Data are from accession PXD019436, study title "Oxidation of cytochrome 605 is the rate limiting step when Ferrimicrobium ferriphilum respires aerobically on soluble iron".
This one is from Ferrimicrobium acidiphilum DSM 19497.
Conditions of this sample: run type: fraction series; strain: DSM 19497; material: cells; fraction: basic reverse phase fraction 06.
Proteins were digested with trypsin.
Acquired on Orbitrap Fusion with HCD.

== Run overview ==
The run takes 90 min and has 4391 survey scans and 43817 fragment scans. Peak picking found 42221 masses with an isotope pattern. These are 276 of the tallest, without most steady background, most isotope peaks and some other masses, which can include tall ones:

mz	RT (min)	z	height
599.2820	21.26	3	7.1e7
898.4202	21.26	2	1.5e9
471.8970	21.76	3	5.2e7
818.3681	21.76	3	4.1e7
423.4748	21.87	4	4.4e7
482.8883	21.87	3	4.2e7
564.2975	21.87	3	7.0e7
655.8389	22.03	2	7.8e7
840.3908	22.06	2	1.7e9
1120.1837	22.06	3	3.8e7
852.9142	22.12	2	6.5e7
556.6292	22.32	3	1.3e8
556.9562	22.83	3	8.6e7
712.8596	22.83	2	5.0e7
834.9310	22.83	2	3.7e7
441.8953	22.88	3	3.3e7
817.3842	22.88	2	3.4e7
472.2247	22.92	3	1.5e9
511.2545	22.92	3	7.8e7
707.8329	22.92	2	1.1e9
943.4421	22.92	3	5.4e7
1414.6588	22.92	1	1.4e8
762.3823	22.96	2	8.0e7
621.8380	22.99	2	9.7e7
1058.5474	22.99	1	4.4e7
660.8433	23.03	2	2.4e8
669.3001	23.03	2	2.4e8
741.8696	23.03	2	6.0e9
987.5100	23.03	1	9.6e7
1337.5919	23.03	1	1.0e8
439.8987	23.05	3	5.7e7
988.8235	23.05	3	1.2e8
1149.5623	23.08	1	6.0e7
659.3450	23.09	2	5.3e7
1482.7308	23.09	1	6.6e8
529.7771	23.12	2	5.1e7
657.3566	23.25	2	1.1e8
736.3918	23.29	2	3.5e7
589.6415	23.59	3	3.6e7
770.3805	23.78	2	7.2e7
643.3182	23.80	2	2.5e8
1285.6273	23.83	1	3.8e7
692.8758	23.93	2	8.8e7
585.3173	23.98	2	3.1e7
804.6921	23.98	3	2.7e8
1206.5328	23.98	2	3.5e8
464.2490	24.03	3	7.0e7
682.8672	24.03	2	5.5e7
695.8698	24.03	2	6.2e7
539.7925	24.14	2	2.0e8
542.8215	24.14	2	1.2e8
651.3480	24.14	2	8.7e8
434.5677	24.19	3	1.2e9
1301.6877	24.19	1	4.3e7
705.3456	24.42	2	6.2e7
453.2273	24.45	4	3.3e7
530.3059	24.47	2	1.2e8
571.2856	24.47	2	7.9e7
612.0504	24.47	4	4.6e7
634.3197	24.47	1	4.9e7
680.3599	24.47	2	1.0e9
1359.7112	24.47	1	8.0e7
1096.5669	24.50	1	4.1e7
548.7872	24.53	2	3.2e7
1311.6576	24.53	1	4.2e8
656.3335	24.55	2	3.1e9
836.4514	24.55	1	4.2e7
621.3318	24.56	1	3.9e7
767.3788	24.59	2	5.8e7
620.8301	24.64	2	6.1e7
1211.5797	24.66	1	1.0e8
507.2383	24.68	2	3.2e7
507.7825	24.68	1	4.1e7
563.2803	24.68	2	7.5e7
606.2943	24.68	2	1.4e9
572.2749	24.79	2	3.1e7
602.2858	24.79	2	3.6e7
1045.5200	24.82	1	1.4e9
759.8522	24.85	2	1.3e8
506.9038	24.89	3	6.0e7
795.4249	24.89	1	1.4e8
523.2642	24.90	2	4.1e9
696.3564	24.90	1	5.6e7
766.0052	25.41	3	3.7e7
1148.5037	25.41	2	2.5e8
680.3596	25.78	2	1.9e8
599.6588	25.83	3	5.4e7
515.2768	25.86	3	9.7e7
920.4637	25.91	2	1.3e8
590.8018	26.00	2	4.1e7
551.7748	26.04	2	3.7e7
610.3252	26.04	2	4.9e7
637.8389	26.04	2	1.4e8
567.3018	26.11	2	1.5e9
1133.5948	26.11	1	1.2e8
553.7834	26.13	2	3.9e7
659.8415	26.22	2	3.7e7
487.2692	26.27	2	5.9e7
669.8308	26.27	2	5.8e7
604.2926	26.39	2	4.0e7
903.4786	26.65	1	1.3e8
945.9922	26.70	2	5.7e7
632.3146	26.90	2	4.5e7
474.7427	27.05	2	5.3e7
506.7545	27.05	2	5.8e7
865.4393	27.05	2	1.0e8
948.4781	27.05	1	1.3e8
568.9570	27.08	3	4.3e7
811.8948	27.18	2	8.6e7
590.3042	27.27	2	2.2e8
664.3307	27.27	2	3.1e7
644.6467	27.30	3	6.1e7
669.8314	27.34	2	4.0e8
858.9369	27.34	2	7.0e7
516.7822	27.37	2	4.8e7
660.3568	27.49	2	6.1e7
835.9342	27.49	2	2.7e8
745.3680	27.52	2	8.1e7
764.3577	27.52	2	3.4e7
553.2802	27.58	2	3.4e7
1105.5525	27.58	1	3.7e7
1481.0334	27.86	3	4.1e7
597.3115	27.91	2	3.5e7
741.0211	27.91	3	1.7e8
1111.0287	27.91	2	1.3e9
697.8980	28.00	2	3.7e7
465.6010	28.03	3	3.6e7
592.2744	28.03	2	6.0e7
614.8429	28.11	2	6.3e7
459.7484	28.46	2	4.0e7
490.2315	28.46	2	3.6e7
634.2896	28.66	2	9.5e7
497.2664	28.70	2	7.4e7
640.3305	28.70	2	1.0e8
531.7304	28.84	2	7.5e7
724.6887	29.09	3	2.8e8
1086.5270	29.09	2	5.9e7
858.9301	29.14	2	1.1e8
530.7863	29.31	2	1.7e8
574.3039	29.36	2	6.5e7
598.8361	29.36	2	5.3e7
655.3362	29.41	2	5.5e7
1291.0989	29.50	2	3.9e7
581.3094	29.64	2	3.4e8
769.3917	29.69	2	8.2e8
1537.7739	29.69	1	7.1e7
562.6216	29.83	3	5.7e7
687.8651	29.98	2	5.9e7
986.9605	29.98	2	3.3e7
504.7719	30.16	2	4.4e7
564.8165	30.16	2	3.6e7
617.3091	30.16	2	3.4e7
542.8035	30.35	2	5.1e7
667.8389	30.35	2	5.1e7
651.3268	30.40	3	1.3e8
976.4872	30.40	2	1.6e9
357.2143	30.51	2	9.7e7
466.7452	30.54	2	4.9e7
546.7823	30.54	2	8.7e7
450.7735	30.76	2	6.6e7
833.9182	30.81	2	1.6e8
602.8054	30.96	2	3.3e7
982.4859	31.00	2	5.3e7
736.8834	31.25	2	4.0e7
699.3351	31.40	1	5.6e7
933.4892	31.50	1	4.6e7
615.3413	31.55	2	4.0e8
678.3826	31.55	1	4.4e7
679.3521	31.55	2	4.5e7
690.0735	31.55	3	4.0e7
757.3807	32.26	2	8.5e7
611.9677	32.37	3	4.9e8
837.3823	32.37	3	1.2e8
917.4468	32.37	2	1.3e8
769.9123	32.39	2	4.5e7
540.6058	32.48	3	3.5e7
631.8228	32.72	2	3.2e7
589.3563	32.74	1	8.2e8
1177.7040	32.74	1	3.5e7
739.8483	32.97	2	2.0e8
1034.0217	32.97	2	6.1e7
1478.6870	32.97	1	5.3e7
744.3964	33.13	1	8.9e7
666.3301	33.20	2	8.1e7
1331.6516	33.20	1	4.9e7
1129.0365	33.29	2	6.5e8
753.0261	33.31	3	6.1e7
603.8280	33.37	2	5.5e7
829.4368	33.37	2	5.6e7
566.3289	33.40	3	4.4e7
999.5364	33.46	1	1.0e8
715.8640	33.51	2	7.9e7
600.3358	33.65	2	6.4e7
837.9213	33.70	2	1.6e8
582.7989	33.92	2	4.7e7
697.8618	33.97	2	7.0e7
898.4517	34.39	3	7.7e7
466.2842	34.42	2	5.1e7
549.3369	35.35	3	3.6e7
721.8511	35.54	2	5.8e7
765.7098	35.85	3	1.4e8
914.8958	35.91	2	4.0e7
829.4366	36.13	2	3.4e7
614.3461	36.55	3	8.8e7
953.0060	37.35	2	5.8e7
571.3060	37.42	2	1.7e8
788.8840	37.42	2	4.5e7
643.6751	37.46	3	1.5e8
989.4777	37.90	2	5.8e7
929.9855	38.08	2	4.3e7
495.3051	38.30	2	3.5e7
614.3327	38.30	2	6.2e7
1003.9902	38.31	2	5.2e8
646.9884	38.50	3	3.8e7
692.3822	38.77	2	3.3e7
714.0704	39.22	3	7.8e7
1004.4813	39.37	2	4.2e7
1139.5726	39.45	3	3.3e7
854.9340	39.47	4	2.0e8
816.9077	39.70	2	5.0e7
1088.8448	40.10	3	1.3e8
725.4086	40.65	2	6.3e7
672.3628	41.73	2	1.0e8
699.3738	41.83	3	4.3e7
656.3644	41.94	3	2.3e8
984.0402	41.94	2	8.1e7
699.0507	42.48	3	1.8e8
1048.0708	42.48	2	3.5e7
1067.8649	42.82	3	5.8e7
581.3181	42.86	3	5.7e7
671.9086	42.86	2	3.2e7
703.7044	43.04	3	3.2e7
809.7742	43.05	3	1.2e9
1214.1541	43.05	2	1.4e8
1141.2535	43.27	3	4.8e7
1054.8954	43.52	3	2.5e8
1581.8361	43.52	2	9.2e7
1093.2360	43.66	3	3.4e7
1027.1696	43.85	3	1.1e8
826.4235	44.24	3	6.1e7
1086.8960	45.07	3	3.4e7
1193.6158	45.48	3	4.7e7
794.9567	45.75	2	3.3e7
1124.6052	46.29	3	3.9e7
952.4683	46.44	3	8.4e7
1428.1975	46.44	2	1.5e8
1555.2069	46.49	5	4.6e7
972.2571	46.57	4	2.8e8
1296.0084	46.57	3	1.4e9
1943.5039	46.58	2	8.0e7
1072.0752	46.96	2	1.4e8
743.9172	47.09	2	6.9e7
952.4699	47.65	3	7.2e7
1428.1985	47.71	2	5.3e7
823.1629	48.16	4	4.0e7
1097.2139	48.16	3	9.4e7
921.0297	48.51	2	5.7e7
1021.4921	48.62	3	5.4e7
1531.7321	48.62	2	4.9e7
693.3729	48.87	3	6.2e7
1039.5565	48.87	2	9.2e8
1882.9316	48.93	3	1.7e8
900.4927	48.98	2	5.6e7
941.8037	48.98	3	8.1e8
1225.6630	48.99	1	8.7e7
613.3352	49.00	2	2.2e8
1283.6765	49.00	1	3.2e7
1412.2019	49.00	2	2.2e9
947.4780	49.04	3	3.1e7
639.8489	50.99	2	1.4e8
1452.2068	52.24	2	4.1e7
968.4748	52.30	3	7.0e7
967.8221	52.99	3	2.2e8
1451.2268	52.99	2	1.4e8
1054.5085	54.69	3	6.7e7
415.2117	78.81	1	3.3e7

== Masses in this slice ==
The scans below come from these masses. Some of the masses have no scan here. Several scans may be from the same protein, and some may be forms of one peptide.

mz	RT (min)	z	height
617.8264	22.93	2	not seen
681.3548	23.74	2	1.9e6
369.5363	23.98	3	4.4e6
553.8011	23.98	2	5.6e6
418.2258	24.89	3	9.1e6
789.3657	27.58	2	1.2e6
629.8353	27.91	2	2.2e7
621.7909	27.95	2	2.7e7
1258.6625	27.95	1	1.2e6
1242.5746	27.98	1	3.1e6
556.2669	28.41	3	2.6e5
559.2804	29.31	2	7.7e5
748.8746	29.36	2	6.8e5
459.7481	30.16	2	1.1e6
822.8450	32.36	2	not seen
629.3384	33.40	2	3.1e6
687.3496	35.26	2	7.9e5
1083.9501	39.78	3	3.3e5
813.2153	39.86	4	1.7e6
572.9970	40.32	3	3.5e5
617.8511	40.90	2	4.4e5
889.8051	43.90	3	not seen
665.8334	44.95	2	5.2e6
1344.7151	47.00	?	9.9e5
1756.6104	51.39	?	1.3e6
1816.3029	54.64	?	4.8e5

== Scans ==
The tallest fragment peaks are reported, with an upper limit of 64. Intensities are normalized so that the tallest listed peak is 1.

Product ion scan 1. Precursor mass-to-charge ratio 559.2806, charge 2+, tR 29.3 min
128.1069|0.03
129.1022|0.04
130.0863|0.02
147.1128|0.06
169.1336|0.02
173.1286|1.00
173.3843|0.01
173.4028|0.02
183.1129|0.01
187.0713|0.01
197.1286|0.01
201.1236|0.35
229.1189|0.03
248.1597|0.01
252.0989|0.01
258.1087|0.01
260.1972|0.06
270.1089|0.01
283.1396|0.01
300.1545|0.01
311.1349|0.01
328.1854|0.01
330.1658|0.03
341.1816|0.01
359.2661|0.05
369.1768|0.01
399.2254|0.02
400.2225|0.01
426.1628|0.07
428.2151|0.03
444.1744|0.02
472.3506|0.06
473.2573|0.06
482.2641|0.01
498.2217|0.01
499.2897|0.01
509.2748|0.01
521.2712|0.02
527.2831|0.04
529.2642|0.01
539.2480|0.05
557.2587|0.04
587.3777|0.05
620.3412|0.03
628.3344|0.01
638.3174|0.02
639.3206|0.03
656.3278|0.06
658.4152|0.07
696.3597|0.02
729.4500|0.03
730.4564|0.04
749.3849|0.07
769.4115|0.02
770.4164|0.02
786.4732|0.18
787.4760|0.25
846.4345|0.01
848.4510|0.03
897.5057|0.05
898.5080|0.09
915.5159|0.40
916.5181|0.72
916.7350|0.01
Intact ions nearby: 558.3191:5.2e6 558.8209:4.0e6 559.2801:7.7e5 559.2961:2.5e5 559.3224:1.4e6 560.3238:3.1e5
Peak annotations: 749.3849 is y_6, 147.1128 is y_1, 473.2573 is y_8++, 129.1022 is y_1-H2O, 848.4510 is y_7, 620.3412 is y_5, 521.2712 is y_4, 130.0863 is y_1-NH3, 270.1089 is b_3, 248.1597 is y_2, 498.2217 is b_5, 341.1816 is a_4, 252.0989 is b_3-H2O, 369.1768 is b_4
Sequences that fit:
1. DGPVEVSWTK (prob. 90%)
Protein: NADH-quinone oxidoreductase (nqo3, A0A0D8FYQ4)

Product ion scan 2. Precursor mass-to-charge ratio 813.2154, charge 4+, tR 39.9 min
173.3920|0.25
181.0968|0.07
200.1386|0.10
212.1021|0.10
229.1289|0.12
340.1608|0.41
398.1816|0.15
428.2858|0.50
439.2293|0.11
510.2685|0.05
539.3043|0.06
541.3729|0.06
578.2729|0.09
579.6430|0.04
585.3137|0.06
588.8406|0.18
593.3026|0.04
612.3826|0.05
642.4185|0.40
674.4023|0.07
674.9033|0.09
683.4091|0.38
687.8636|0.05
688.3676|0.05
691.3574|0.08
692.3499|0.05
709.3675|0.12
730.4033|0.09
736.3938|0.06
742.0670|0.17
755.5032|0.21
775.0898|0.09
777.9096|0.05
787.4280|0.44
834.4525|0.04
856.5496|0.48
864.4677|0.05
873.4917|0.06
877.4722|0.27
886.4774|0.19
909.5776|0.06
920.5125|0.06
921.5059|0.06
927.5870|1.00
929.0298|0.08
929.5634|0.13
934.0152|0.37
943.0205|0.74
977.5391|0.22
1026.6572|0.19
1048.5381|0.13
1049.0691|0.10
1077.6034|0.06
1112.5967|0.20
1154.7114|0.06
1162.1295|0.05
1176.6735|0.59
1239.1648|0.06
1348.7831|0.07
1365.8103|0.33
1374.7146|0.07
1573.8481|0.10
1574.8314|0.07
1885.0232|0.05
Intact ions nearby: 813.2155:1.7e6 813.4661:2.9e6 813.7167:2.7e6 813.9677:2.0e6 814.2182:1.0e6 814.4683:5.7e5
Peak annotations: 927.5870 is y_9, 943.0205 is b_17++, 1176.6735 is b_11, 428.2858 is y_4, 856.5496 is y_8, 787.4280 is b_14++, 340.1608 is internal TTH, 642.4185 is y_6, 683.4091 is y_13++, 934.0152 is b_17-H2O++, 1365.8103 is y_13, 877.4722 is b_16-H2O++, 755.5032 is y_7, 1112.5967 is b_20++, 1026.6572 is y_10, 886.4774 is b_16++, 588.8406 is b_11++, 742.0670 is b_20+++, 398.1816 is internal PWN, 709.3675 is internal PWNPTL, 439.2293 is internal PNQV, 212.1021 is internal NP, 200.1386 is b_2, 1573.8481 is b_14, 674.9033 is y_13-H2O++ iso1, 730.4033 is b_13++, 775.0898 is b_21+++, 1348.7831 is y_13-NH3, 674.4023 is y_13-H2O++, 539.3043 is b_10++, 1154.7114 is y_11, 1239.1648 is b_23-H2O++, 909.5776 is y_9-H2O, 541.3729 is y_5, 1077.6034 is b_10, 1162.1295 is b_21++, 1885.0232 is b_17, 510.2685 is internal PNQVA
Sequences that fit:
1. AKPITNTTHLVPWNPTLPNQVATITIPALK (prob. 99%)
Protein: Sortase family protein (FEAC_09310, A0A0D8FWC8)

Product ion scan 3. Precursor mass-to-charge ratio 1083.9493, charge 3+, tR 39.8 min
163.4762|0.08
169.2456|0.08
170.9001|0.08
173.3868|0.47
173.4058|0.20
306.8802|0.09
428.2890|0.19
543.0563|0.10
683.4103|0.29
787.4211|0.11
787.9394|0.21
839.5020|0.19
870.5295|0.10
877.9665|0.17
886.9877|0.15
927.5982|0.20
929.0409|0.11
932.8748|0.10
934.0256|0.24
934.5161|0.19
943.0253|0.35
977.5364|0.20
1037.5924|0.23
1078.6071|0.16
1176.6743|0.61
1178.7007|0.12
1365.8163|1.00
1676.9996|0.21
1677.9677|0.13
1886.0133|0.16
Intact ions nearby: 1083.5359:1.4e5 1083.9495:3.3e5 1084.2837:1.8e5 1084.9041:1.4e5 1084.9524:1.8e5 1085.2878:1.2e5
Same neutral mass as scan 2, in a different charge state and at about the same time. Shared peaks include that scan's b_11, b_17++, y_4, y_9, y_13 and y_13++.
Peak annotations: 1365.8163 is y_13, 1176.6743 is b_11, 943.0253 is b_17++, 683.4103 is y_13++, 934.0256 is b_17-H2O++, 1037.5924 is y_19++, 1676.9996 is y_16, 927.5982 is y_9, 934.5161 is b_17-NH3++, 428.2890 is y_4, 877.9665 is b_16-NH3++, 1078.6071 is y_20-NH3++
Sequences that fit:
1. AKPITNTTHLVPWNPTLPNQVATITIPALK (prob. 60%)
2. anything else (prob. 40%)
Protein: Sortase family protein (FEAC_09310, A0A0D8FWC8), if the peptide is right

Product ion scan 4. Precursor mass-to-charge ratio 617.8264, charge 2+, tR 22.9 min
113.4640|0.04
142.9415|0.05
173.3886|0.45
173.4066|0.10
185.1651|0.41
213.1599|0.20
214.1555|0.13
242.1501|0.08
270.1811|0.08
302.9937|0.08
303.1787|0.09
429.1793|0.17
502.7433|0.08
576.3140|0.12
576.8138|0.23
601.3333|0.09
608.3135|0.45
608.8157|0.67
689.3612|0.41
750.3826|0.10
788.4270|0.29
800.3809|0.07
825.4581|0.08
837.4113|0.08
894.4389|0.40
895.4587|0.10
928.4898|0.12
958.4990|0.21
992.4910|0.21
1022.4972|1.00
Peak annotations: 1022.4972 is y_10, 608.8157 is prec-H2O++, 185.1651 is a_2, 894.4389 is y_8, 958.4990 is y_10-CH4SO, 213.1599 is b_2, 750.3826 is y_6, 270.1811 is b_3, 837.4113 is y_7, 502.7433 is y_10-H2O++
Sequences that fit:
1. LVGAGSTEM(+15.99)VVR (prob. 90%)
Protein: NADH-quinone oxidoreductase (nqo3, A0A0D8FYQ4)

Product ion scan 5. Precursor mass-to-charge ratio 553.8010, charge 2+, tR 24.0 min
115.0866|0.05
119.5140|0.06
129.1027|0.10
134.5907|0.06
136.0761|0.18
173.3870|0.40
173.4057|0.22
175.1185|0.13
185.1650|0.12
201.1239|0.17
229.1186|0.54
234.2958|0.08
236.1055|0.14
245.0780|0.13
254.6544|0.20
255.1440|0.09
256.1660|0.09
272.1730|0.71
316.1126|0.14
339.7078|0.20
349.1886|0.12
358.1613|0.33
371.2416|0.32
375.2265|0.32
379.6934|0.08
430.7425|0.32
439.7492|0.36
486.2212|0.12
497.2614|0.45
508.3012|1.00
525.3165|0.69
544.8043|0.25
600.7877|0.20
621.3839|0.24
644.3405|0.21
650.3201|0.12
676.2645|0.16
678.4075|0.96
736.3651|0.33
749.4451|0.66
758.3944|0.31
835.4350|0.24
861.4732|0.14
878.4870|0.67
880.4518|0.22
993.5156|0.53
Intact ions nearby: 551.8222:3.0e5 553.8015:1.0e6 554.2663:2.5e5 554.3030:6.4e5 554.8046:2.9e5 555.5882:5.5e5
Peak annotations: 508.3012 is y_4, 678.4075 is y_6, 272.1730 is y_2, 878.4870 is y_8, 749.4451 is y_7, 229.1186 is b_2, 993.5156 is y_9, 497.2614 is y_9++, 439.7492 is y_8++, 358.1613 is b_3, 736.3651 is b_7, 371.2416 is y_3, 430.7425 is y_8-H2O++, 375.2265 is y_7++, 621.3839 is y_5, 835.4350 is b_8, 339.7078 is y_6++, 201.1239 is a_2, 316.1126 is internal DEA, 245.0780 is internal DE, 175.1185 is y_1, 486.2212 is b_5, 255.1440 is y_2-NH3
Sequences that fit:
1. LDEAGIHVPR (prob. 99%)
Protein: NADH-quinone oxidoreductase (nqo3, A0A0D8FYQ4)

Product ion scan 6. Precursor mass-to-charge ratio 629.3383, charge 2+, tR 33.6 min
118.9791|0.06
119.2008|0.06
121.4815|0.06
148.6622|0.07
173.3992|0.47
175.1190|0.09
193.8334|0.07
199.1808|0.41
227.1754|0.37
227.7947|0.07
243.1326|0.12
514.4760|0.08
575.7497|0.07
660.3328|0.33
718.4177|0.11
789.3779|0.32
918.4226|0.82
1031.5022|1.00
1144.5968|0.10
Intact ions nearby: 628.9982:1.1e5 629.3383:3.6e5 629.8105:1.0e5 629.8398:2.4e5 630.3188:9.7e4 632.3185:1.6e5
Peak annotations: 1031.5022 is y_8, 918.4226 is y_7, 199.1808 is a_2, 227.1754 is b_2, 660.3328 is y_5, 789.3779 is y_6, 243.1326 is internal IE, 1144.5968 is y_9, 175.1190 is y_1
Sequences that fit:
1. LLIEELQEDR (prob. 99%)
Protein: DNA primase (dnaG1, A0A0D8FRR7)

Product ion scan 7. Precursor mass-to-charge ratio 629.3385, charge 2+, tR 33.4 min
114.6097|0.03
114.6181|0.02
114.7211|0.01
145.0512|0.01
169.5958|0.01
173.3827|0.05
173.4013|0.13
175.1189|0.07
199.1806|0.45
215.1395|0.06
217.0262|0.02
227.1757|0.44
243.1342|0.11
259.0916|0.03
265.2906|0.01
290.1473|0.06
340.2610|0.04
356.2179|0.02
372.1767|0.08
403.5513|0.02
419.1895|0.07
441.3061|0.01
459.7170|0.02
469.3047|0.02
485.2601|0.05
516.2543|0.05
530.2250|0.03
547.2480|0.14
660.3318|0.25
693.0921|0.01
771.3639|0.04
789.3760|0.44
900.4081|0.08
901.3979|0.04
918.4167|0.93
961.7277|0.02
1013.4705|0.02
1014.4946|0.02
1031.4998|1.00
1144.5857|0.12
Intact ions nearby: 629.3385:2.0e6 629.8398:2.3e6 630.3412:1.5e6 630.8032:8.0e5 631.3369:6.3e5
Same precursor as scan 6 and at about the same time. The peaks in common include scan 6's b_2, y_1, y_5, y_6, y_7, y_8 and y_9.
Peak annotations: 1031.4998 is y_8, 918.4167 is y_7, 199.1806 is a_2, 227.1757 is b_2, 789.3760 is y_6, 660.3318 is y_5, 547.2480 is y_4, 1144.5857 is y_9, 243.1342 is internal IE, 900.4081 is y_7-H2O, 372.1767 is internal IEE, 175.1189 is y_1, 419.1895 is y_3, 215.1395 is internal IE-CO, 290.1473 is y_2, 516.2543 is y_8++, 485.2601 is internal LIEE, 340.2610 is b_3, 901.3979 is y_7-NH3, 771.3639 is y_6-H2O, 259.0916 is internal EE, 530.2250 is y_4-NH3, 356.2179 is internal LIE, 459.7170 is y_7++, 469.3047 is b_4, 441.3061 is a_4
Sequences that fit:
1. LLIEELQEDR (prob. 99%)
Protein: DNA primase (dnaG1, A0A0D8FRR7)

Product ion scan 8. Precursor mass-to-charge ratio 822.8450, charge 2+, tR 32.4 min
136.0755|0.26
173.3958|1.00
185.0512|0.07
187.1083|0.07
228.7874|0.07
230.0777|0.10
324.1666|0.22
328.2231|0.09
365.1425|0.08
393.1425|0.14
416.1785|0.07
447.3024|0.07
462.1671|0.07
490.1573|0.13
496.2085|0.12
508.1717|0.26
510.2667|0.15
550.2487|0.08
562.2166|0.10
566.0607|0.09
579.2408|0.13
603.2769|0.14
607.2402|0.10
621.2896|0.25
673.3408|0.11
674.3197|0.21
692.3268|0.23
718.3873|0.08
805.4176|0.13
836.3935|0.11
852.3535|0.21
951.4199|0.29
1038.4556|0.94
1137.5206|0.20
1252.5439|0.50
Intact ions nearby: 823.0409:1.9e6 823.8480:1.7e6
Peak annotations: 1038.4556 is y_9, 1252.5439 is y_11, 951.4199 is y_8, 508.1717 is b_5, 136.0755 is immonium Y, 324.1666 is y_3, 1137.5206 is y_10, 510.2667 is y_5, 393.1425 is b_4, 490.1573 is b_5-H2O, 579.2408 is a_6, 836.3935 is y_7, 673.3408 is y_6, 607.2402 is b_6, 230.0777 is b_3, 187.1083 is y_2
Sequences that fit:
1. DGGYDVSDYYSVHPA (prob. 99%)
Protein: maltose alpha-D-glucosyltransferase (treS, A0A0D8FYM6)

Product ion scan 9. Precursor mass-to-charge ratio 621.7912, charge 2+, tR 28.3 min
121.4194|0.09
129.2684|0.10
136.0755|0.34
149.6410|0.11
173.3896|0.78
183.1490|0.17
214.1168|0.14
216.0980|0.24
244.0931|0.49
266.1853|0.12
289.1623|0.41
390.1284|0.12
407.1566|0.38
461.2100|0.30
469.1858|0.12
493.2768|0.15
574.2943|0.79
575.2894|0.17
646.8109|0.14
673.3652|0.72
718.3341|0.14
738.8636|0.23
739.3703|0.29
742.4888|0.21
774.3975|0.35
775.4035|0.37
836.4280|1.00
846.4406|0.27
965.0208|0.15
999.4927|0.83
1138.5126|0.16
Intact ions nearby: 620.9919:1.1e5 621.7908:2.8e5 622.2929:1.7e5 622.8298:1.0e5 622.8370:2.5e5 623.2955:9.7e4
Peak annotations: 836.4280 is y_7, 999.4927 is y_8, 574.2943 is y_5, 673.3652 is y_6, 244.0931 is b_2, 289.1623 is y_2, 407.1566 is b_3, 136.0755 is immonium Y, 461.2100 is y_4, 216.0980 is a_2, 390.1284 is b_3-NH3
Sequences that fit:
1. NEYYVLGDNR (prob. 99%)
Protein: Signal peptidase I (sipT, A0A0D8FXK4)

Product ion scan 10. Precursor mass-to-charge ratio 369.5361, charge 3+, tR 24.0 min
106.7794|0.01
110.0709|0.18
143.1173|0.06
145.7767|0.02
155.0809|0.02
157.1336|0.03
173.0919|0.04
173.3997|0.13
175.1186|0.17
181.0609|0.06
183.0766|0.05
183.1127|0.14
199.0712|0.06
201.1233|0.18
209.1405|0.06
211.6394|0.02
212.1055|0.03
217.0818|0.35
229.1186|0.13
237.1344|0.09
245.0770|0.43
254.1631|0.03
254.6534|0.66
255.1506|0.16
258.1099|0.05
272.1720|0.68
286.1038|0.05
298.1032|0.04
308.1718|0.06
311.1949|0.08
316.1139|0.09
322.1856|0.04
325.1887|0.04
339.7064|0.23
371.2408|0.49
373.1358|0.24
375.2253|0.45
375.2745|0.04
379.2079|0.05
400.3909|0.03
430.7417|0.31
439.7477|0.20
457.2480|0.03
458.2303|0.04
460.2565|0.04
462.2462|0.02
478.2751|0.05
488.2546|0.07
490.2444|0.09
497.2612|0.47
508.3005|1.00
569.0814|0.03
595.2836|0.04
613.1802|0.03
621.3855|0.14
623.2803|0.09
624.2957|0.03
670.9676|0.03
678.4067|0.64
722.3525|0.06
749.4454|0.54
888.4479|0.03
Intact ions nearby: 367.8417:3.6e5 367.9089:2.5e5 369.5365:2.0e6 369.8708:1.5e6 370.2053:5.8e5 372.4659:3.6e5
Same neutral mass as scan 5, in a different charge state and at about the same time. The peaks in common include that scan's y_4, y_5, y_6, y_6++, y_7, y_7++, y_8++ and y_9++.
Peak annotations: 508.3005 is y_4, 272.1720 is y_2, 254.6534 is y_4++, 678.4067 is y_6, 749.4454 is y_7, 371.2408 is y_3, 497.2612 is y_9++, 375.2253 is y_7++, 245.0770 is internal DE, 217.0818 is internal DE-CO, 430.7417 is y_8-H2O++, 373.1358 is internal DEAG, 339.7064 is y_6++, 439.7477 is y_8++, 201.1233 is a_2, 110.0709 is immonium H, 175.1186 is y_1, 621.3855 is y_5, 229.1186 is b_2, 237.1344 is internal HV, 316.1139 is internal DEA, 311.1949 is y_5++, 488.2546 is y_9-H2O++, 308.1718 is internal GIH, 209.1405 is internal HV-CO, 379.2079 is internal AGIH, 258.1099 is internal EAG, 298.1032 is internal DEA-H2O, 254.1631 is y_2-H2O
Sequences that fit:
1. LDEAGIHVPR (prob. 99%)
Protein: NADH-quinone oxidoreductase (nqo3, A0A0D8FYQ4)

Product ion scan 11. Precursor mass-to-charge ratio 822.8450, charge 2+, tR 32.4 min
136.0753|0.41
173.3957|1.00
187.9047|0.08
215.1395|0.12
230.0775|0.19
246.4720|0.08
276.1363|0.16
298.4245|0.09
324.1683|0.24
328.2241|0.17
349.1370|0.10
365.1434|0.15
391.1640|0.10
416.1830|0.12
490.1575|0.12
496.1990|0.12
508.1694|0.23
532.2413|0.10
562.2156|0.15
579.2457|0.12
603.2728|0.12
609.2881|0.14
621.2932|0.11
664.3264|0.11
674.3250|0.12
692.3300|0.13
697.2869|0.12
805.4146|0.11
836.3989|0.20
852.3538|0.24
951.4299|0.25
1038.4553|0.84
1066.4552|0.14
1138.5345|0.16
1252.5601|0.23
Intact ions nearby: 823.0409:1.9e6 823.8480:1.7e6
The same precursor as scan 8 and at about the same time. Recurring here: that scan's b_3, b_5, y_3, y_7, y_8, y_9 and y_11.
Peak annotations: 1038.4553 is y_9, 136.0753 is immonium Y, 951.4299 is y_8, 324.1683 is y_3, 1252.5601 is y_11, 508.1694 is b_5, 836.3989 is y_7, 230.0775 is b_3, 490.1575 is b_5-H2O
Sequences that fit:
1. DGGYDVSDYYSVHPA (prob. 99%)
Protein: maltose alpha-D-glucosyltransferase (treS, A0A0D8FYM6)

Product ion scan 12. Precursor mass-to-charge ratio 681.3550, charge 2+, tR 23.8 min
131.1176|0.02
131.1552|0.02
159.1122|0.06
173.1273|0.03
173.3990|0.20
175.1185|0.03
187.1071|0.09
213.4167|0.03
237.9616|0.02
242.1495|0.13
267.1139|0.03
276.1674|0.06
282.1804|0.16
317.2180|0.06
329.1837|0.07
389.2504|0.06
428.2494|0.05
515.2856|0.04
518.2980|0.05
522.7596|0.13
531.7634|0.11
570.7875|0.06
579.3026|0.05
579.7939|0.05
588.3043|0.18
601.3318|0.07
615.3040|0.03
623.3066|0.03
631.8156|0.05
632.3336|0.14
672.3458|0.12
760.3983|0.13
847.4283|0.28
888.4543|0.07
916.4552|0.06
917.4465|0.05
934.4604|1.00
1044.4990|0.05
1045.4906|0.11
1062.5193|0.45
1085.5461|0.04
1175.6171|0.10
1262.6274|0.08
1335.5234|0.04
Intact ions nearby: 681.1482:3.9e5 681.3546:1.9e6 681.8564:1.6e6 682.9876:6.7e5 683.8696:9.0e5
Peak annotations: 934.4604 is y_8, 1062.5193 is y_9, 847.4283 is y_7, 588.3043 is y_10++, 282.1804 is b_3-H2O, 632.3336 is y_5, 522.7596 is y_9-H2O++, 242.1495 is internal LQ, 760.3983 is y_6, 672.3458 is prec-H2O++, 1045.4906 is y_9-NH3, 531.7634 is y_9++, 1175.6171 is y_10, 187.1071 is b_2, 1262.6274 is y_11, 329.1837 is internal SLQ, 389.2504 is y_3, 276.1674 is y_2, 916.4552 is y_8-H2O, 159.1122 is a_2, 428.2494 is b_4, 579.3026 is y_10-H2O++, 917.4465 is y_8-NH3, 579.7939 is y_10-NH3++, 631.8156 is y_11++, 518.2980 is y_4, 1044.4990 is y_9-H2O, 515.2856 is b_5, 623.3066 is y_11-NH3++, 615.3040 is y_5-NH3, 175.1185 is y_1
Sequences that fit:
1. VSLQSSQNELTR (prob. 99%)
Protein: NADH-quinone oxidoreductase (nqo3, A0A0D8FYQ4)

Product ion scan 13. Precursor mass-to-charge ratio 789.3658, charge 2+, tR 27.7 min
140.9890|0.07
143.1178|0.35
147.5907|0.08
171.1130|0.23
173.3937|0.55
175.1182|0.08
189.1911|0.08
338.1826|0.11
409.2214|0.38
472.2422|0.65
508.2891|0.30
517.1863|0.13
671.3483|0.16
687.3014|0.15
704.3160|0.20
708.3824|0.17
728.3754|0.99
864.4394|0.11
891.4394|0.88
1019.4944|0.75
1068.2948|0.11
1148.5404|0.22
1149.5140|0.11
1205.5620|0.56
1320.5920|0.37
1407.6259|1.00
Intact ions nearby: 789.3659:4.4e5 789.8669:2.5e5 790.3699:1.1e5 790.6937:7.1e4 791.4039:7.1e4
Peak annotations: -
Sequences that fit: unknown

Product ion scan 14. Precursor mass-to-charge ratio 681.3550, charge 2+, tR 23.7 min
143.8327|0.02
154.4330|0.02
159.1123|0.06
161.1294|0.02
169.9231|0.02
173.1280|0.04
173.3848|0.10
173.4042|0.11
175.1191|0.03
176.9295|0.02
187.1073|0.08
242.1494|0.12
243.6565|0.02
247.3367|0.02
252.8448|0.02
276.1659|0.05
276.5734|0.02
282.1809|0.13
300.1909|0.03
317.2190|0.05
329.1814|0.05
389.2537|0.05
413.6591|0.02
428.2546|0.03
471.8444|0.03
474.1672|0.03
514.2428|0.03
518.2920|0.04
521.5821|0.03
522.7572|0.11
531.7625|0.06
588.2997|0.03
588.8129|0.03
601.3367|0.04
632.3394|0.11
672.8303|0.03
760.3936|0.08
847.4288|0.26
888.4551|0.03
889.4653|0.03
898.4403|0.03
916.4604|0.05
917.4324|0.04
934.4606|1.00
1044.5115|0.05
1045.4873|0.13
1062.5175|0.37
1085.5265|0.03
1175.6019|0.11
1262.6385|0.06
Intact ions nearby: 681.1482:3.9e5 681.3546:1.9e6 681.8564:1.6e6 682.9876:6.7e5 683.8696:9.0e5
Same precursor as scan 12 and at about the same time. The peaks in common include scan 12's y_6, y_7, y_8, y_9, y_9++, y_10, y_10++ and y_11.
Peak annotations: 934.4606 is y_8, 1062.5175 is y_9, 847.4288 is y_7, 1045.4873 is y_9-NH3, 282.1809 is b_3-H2O, 242.1494 is internal LQ, 522.7572 is y_9-H2O++, 632.3394 is y_5, 1175.6019 is y_10, 187.1073 is b_2, 760.3936 is y_6, 1262.6385 is y_11, 159.1123 is a_2, 531.7625 is y_9++, 329.1814 is internal SLQ, 276.1659 is y_2, 1044.5115 is y_9-H2O, 389.2537 is y_3, 916.4604 is y_8-H2O, 917.4324 is y_8-NH3, 518.2920 is y_4, 588.2997 is y_10++, 300.1909 is b_3, 428.2546 is b_4, 672.8303 is prec-NH3++, 175.1191 is y_1
Sequences that fit:
1. VSLQSSQNELTR (prob. 99%)
Protein: NADH-quinone oxidoreductase (nqo3, A0A0D8FYQ4)

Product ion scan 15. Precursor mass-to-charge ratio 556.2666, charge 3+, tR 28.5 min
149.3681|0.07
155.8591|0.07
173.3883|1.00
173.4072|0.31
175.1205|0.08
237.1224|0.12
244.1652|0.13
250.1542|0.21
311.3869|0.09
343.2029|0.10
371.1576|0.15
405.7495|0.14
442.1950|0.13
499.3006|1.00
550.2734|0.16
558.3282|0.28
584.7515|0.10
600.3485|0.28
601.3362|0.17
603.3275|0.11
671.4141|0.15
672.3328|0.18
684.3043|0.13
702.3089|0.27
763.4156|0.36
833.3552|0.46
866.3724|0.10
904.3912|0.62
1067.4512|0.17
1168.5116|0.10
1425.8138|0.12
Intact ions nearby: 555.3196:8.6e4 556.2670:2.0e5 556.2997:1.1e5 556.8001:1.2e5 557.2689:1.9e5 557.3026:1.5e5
Peak annotations: 499.3006 is y_5, 904.3912 is b_8, 833.3552 is b_7, 763.4156 is y_7, 600.3485 is y_6, 702.3089 is b_6, 250.1542 is y_5++, 1067.4512 is b_9, 550.2734 is prec-H2O+++, 684.3043 is b_6-H2O, 584.7515 is b_10++, 1168.5116 is b_10, 175.1205 is y_1
Sequences that fit:
1. DRDDLSMAYTPGVAR (prob. 90%)
Protein: NAD-dependent malic enzyme (FEAC_09470, A0A0D8FVD9)

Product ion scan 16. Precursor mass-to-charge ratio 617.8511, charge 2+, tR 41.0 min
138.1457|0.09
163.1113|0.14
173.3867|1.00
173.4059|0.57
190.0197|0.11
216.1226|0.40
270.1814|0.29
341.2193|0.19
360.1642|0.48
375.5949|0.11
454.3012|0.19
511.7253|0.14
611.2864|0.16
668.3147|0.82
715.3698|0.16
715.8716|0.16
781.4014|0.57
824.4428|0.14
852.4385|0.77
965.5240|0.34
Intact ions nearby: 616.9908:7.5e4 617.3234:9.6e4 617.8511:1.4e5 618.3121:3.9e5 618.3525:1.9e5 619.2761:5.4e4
Peak annotations: 668.3147 is y_5, 852.4385 is y_7, 781.4014 is y_6, 965.5240 is y_8, 270.1814 is b_3, 454.3012 is b_5, 341.2193 is internal GVLA, 611.2864 is y_4
Sequences that fit:
1. LGVLALGSWYR (prob. 99%)
Protein: SPBc2 prophage-derived glycosyltransferase SunS (sunS2, A0A0D8FQT3)

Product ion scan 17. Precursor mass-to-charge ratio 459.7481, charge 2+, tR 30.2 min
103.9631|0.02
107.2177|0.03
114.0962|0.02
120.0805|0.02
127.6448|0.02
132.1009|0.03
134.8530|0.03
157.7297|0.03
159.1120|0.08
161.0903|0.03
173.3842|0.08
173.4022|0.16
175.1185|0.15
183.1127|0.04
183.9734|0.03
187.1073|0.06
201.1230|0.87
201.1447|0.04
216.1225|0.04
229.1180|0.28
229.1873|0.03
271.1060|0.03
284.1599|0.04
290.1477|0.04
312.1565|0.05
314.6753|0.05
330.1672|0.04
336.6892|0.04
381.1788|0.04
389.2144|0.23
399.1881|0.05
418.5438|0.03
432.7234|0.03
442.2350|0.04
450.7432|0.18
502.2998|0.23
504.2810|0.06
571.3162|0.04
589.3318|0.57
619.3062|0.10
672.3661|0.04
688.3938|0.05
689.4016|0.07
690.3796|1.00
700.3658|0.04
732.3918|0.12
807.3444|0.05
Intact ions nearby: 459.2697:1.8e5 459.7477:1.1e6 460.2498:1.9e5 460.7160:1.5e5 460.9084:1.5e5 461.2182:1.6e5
Peak annotations: 690.3796 is y_6, 201.1230 is a_2, 589.3318 is y_5, 229.1180 is b_2, 502.2998 is y_4, 389.2144 is y_3, 450.7432 is prec-H2O++, 175.1185 is y_1, 399.1881 is b_4-H2O, 312.1565 is b_3-H2O, 336.6892 is y_6-H2O++, 672.3661 is y_6-H2O, 290.1477 is y_2, 571.3162 is y_5-H2O, 330.1672 is b_3
Sequences that fit:
1. DLTSIVDR (prob. 99%)
Protein: NADH-quinone oxidoreductase (nqo3, A0A0D8FYQ4)

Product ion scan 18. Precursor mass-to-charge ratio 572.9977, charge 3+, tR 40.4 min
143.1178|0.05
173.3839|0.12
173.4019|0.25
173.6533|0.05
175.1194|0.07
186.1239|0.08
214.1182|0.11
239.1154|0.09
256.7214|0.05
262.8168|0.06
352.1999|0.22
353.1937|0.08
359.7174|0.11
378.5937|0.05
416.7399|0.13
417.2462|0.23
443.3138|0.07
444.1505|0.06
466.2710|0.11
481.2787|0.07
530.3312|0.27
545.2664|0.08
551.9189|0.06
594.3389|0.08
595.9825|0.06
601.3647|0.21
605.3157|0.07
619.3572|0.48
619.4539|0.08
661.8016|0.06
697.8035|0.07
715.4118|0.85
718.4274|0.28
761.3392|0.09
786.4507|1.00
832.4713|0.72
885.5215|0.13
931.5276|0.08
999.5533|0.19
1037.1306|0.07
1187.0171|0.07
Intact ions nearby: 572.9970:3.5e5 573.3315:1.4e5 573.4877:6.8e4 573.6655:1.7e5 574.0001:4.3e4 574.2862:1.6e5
Peak annotations: 786.4507 is y_7, 715.4118 is y_6, 832.4713 is b_8, 619.3572 is b_6, 718.4274 is b_7, 530.3312 is y_4, 417.2462 is y_3, 352.1999 is b_3, 601.3647 is y_5, 999.5533 is y_9, 885.5215 is y_8, 416.7399 is b_8++, 359.7174 is b_7++, 466.2710 is b_9++, 214.1182 is internal VN, 239.1154 is b_2, 931.5276 is b_9, 186.1239 is internal VN-CO, 594.3389 is b_12++, 481.2787 is internal PGLVN, 175.1194 is y_1
Sequences that fit:
1. THLPGLVNVANALLER (prob. 99%)
Protein: ATP-dependent zinc metalloprotease FtsH (ftsH1, A0A0D8FZ00)

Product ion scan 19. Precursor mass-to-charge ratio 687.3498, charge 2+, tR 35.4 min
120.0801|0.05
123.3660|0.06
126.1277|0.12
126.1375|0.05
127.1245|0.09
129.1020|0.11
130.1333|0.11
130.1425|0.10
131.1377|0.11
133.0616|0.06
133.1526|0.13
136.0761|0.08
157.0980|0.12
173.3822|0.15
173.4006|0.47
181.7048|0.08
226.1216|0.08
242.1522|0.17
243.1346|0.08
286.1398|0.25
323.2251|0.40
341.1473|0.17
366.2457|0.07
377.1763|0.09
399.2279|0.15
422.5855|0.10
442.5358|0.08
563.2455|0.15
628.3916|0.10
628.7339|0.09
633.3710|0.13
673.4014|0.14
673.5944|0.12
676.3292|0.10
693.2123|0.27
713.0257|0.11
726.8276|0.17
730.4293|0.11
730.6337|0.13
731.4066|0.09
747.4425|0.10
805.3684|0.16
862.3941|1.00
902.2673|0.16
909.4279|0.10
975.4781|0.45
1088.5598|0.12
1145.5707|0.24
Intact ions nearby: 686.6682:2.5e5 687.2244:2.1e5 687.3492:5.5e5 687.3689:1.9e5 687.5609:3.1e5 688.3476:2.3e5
Peak annotations: 862.3941 is y_8, 975.4781 is y_9, 286.1398 is b_3, 805.3684 is y_7, 563.2455 is y_5, 399.2279 is b_4, 1088.5598 is y_10, 157.0980 is b_2, 129.1020 is a_2, 676.3292 is y_6, 377.1763 is y_3
Sequences that fit:
1. GVELLGEIADSDR (prob. 99%)
Protein: Glycogen synthase (FEAC_27250, A0A0D8FQW7)

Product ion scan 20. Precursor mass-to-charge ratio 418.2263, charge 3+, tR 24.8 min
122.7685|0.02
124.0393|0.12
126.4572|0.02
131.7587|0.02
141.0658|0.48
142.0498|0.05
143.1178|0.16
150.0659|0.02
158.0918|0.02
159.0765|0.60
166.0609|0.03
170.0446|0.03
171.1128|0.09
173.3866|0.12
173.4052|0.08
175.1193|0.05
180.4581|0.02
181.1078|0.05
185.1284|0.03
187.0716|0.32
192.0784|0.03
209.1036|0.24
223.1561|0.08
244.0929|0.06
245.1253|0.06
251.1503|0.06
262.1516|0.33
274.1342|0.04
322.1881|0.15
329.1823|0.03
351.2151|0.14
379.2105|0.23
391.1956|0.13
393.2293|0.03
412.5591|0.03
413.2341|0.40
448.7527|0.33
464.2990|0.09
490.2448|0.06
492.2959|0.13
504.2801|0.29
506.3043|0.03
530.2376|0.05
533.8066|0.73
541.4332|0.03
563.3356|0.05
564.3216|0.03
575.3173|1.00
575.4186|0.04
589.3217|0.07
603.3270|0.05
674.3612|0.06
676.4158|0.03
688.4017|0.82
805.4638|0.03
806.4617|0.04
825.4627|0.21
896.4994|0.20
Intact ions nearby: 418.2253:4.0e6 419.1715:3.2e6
Peak annotations: 575.3173 is y_5, 688.4017 is y_6, 533.8066 is y_10++, 159.0765 is a_2, 413.2341 is y_7++, 448.7527 is y_8++, 262.1516 is y_2, 187.0716 is b_2, 504.2801 is y_4, 209.1036 is internal AH, 379.2105 is internal GIAH, 825.4627 is y_7, 896.4994 is y_8, 143.1178 is internal GI-CO, 322.1881 is internal IAH, 391.1956 is y_3, 171.1128 is internal GI, 223.1561 is internal HI-CO, 589.3217 is y_11-H2O++, 244.0929 is b_3, 245.1253 is y_2-NH3, 251.1503 is internal HI, 175.1193 is y_1, 181.1078 is internal AH-CO, 274.1342 is b_6-H2O++, 393.2293 is internal AHIA, 185.1284 is internal IA, 158.0918 is y_1-NH3
Sequences that fit:
1. GEGIAHIALESR (prob. 99%)
Protein: non-specific serine/threonine protein kinase (spk1, A0A0D8FWM5)

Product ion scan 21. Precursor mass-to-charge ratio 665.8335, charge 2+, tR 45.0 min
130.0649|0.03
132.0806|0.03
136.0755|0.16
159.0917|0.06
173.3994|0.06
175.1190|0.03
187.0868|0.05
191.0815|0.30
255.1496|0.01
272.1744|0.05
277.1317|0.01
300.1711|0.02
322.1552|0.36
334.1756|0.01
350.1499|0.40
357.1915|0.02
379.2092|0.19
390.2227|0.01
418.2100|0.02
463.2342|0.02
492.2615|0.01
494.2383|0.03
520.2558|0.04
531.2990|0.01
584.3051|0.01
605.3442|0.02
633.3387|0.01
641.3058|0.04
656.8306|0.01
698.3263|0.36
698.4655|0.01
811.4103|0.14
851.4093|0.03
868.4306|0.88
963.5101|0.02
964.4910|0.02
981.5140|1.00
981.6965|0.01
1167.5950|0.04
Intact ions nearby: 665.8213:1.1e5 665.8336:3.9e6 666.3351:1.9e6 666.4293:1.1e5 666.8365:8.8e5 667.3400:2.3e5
Peak annotations: 981.5140 is y_9, 868.4306 is y_8, 350.1499 is b_2, 322.1552 is a_2, 698.3263 is y_6, 379.2092 is y_3, 136.0755 is immonium Y, 811.4103 is y_7, 159.0917 is immonium W, 272.1744 is internal WL-CO, 641.3058 is y_5, 520.2558 is b_4, 1167.5950 is y_10, 494.2383 is y_4, 175.1190 is y_1, 851.4093 is y_8-NH3, 357.1915 is internal WLG, 300.1711 is internal WL, 963.5101 is y_9-H2O, 964.4910 is y_9-NH3, 463.2342 is b_3, 605.3442 is a_5, 584.3051 is y_10++, 633.3387 is b_5, 492.2615 is a_4, 656.8306 is prec-H2O++
Sequences that fit:
1. YWLGLGFDGFR (prob. 99%)
Protein: maltose alpha-D-glucosyltransferase (treS, A0A0D8FYM6)

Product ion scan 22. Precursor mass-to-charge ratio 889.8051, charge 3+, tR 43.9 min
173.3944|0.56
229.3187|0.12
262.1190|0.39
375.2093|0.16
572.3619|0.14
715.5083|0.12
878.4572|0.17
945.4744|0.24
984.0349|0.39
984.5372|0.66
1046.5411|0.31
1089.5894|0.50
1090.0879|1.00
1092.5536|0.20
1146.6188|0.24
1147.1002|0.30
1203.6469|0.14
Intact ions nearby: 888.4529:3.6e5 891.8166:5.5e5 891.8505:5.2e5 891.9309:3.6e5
Peak annotations: 1090.0879 is y_21++ iso1, 984.5372 is y_19++ iso1, 1089.5894 is y_21++, 262.1190 is b_2, 984.0349 is y_19++, 1046.5411 is y_10, 1146.6188 is y_22++, 945.4744 is y_9, 375.2093 is b_3
Sequences that fit:
1. FNINPNPGAILELNLTSMSITHAAK with an M+1 precursor (prob. 85%)
2. anything else (prob. 15%)
Protein: Processive diacylglycerol beta-glucosyltransferase (ugtP, A0A0D8FUT6)

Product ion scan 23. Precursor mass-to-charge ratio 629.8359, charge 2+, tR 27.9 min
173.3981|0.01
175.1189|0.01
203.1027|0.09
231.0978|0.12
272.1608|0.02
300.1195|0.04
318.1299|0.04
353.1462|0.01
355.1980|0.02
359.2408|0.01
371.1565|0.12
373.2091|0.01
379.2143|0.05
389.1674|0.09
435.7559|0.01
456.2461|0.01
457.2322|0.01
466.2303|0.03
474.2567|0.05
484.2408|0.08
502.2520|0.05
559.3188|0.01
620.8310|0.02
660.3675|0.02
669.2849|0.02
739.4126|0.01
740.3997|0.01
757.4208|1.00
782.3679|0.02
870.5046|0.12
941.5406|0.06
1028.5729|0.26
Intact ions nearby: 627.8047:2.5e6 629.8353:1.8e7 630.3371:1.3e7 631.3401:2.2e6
Peak annotations: 757.4208 is y_7, 1028.5729 is y_10, 371.1565 is b_4-H2O, 870.5046 is y_8, 231.0978 is b_2, 203.1027 is a_2, 389.1674 is b_4, 484.2408 is b_5-H2O, 941.5406 is y_9, 379.2143 is y_7++, 502.2520 is b_5, 474.2567 is a_5, 318.1299 is b_3, 300.1195 is b_3-H2O, 660.3675 is y_6, 272.1608 is internal SAL, 620.8310 is prec-H2O++, 435.7559 is y_8++, 739.4126 is y_7-H2O, 359.2408 is y_3, 740.3997 is y_7-NH3, 559.3188 is y_5, 175.1189 is y_1
Sequences that fit:
1. TESALPTAEALR (prob. 99%)
Protein: maltose alpha-D-glucosyltransferase (treS, A0A0D8FYM6)

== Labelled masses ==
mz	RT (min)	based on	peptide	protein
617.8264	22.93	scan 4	LVGAGSTEM(+15.99)VVR	nqo3
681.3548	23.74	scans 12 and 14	VSLQSSQNELTR	nqo3
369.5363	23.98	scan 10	LDEAGIHVPR	nqo3
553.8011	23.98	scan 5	LDEAGIHVPR	nqo3
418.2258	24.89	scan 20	GEGIAHIALESR	spk1
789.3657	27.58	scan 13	no label	-
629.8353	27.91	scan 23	TESALPTAEALR	treS
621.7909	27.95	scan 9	NEYYVLGDNR	sipT
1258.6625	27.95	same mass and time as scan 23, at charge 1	TESALPTAEALR	treS
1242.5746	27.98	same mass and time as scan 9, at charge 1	NEYYVLGDNR	sipT
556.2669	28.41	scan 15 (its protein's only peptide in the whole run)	DRDDLSMAYTPGVAR	NAD-dependent malic enzyme (A0A0D8FVD9) (rests on one peptide)
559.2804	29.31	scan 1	DGPVEVSWTK	nqo3
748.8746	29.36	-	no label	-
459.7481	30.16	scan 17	DLTSIVDR	nqo3
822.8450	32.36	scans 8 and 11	DGGYDVSDYYSVHPA	treS
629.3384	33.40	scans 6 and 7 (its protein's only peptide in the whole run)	LLIEELQEDR	dnaG1 (rests on one peptide)
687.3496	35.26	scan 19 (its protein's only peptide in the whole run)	GVELLGEIADSDR	Glycogen synthase (A0A0D8FQW7) (rests on one peptide)
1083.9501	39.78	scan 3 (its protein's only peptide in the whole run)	AKPITNTTHLVPWNPTLPNQVATITIPALK (uncertain)	Sortase family protein (A0A0D8FWC8), if the peptide is right (rests on one peptide)
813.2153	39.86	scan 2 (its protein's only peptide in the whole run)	AKPITNTTHLVPWNPTLPNQVATITIPALK	Sortase family protein (A0A0D8FWC8) (rests on one peptide)
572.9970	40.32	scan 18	THLPGLVNVANALLER	ftsH1
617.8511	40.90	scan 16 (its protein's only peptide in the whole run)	LGVLALGSWYR	sunS2 (rests on one peptide)
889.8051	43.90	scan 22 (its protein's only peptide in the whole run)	FNINPNPGAILELNLTSMSITHAAK with an M+1 precursor	ugtP (rests on one peptide)
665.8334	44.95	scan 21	YWLGLGFDGFR	treS
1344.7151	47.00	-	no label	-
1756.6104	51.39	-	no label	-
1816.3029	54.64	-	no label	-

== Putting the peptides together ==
- Scans 1, 4, 5, 10, 12, 14 and 17: 5 peptides of NADH-quinone oxidoreductase (nqo3, A0A0D8FYQ4). These scans cover residues 27-36, 238-249, 290-299, 415-422 and 790-801 of its 838 residues.
- Scans 8, 11, 21 and 23: 3 peptides of maltose alpha-D-glucosyltransferase (treS, A0A0D8FYM6). These scans cover residues 72-86, 200-210 and 290-301 of its 557 residues.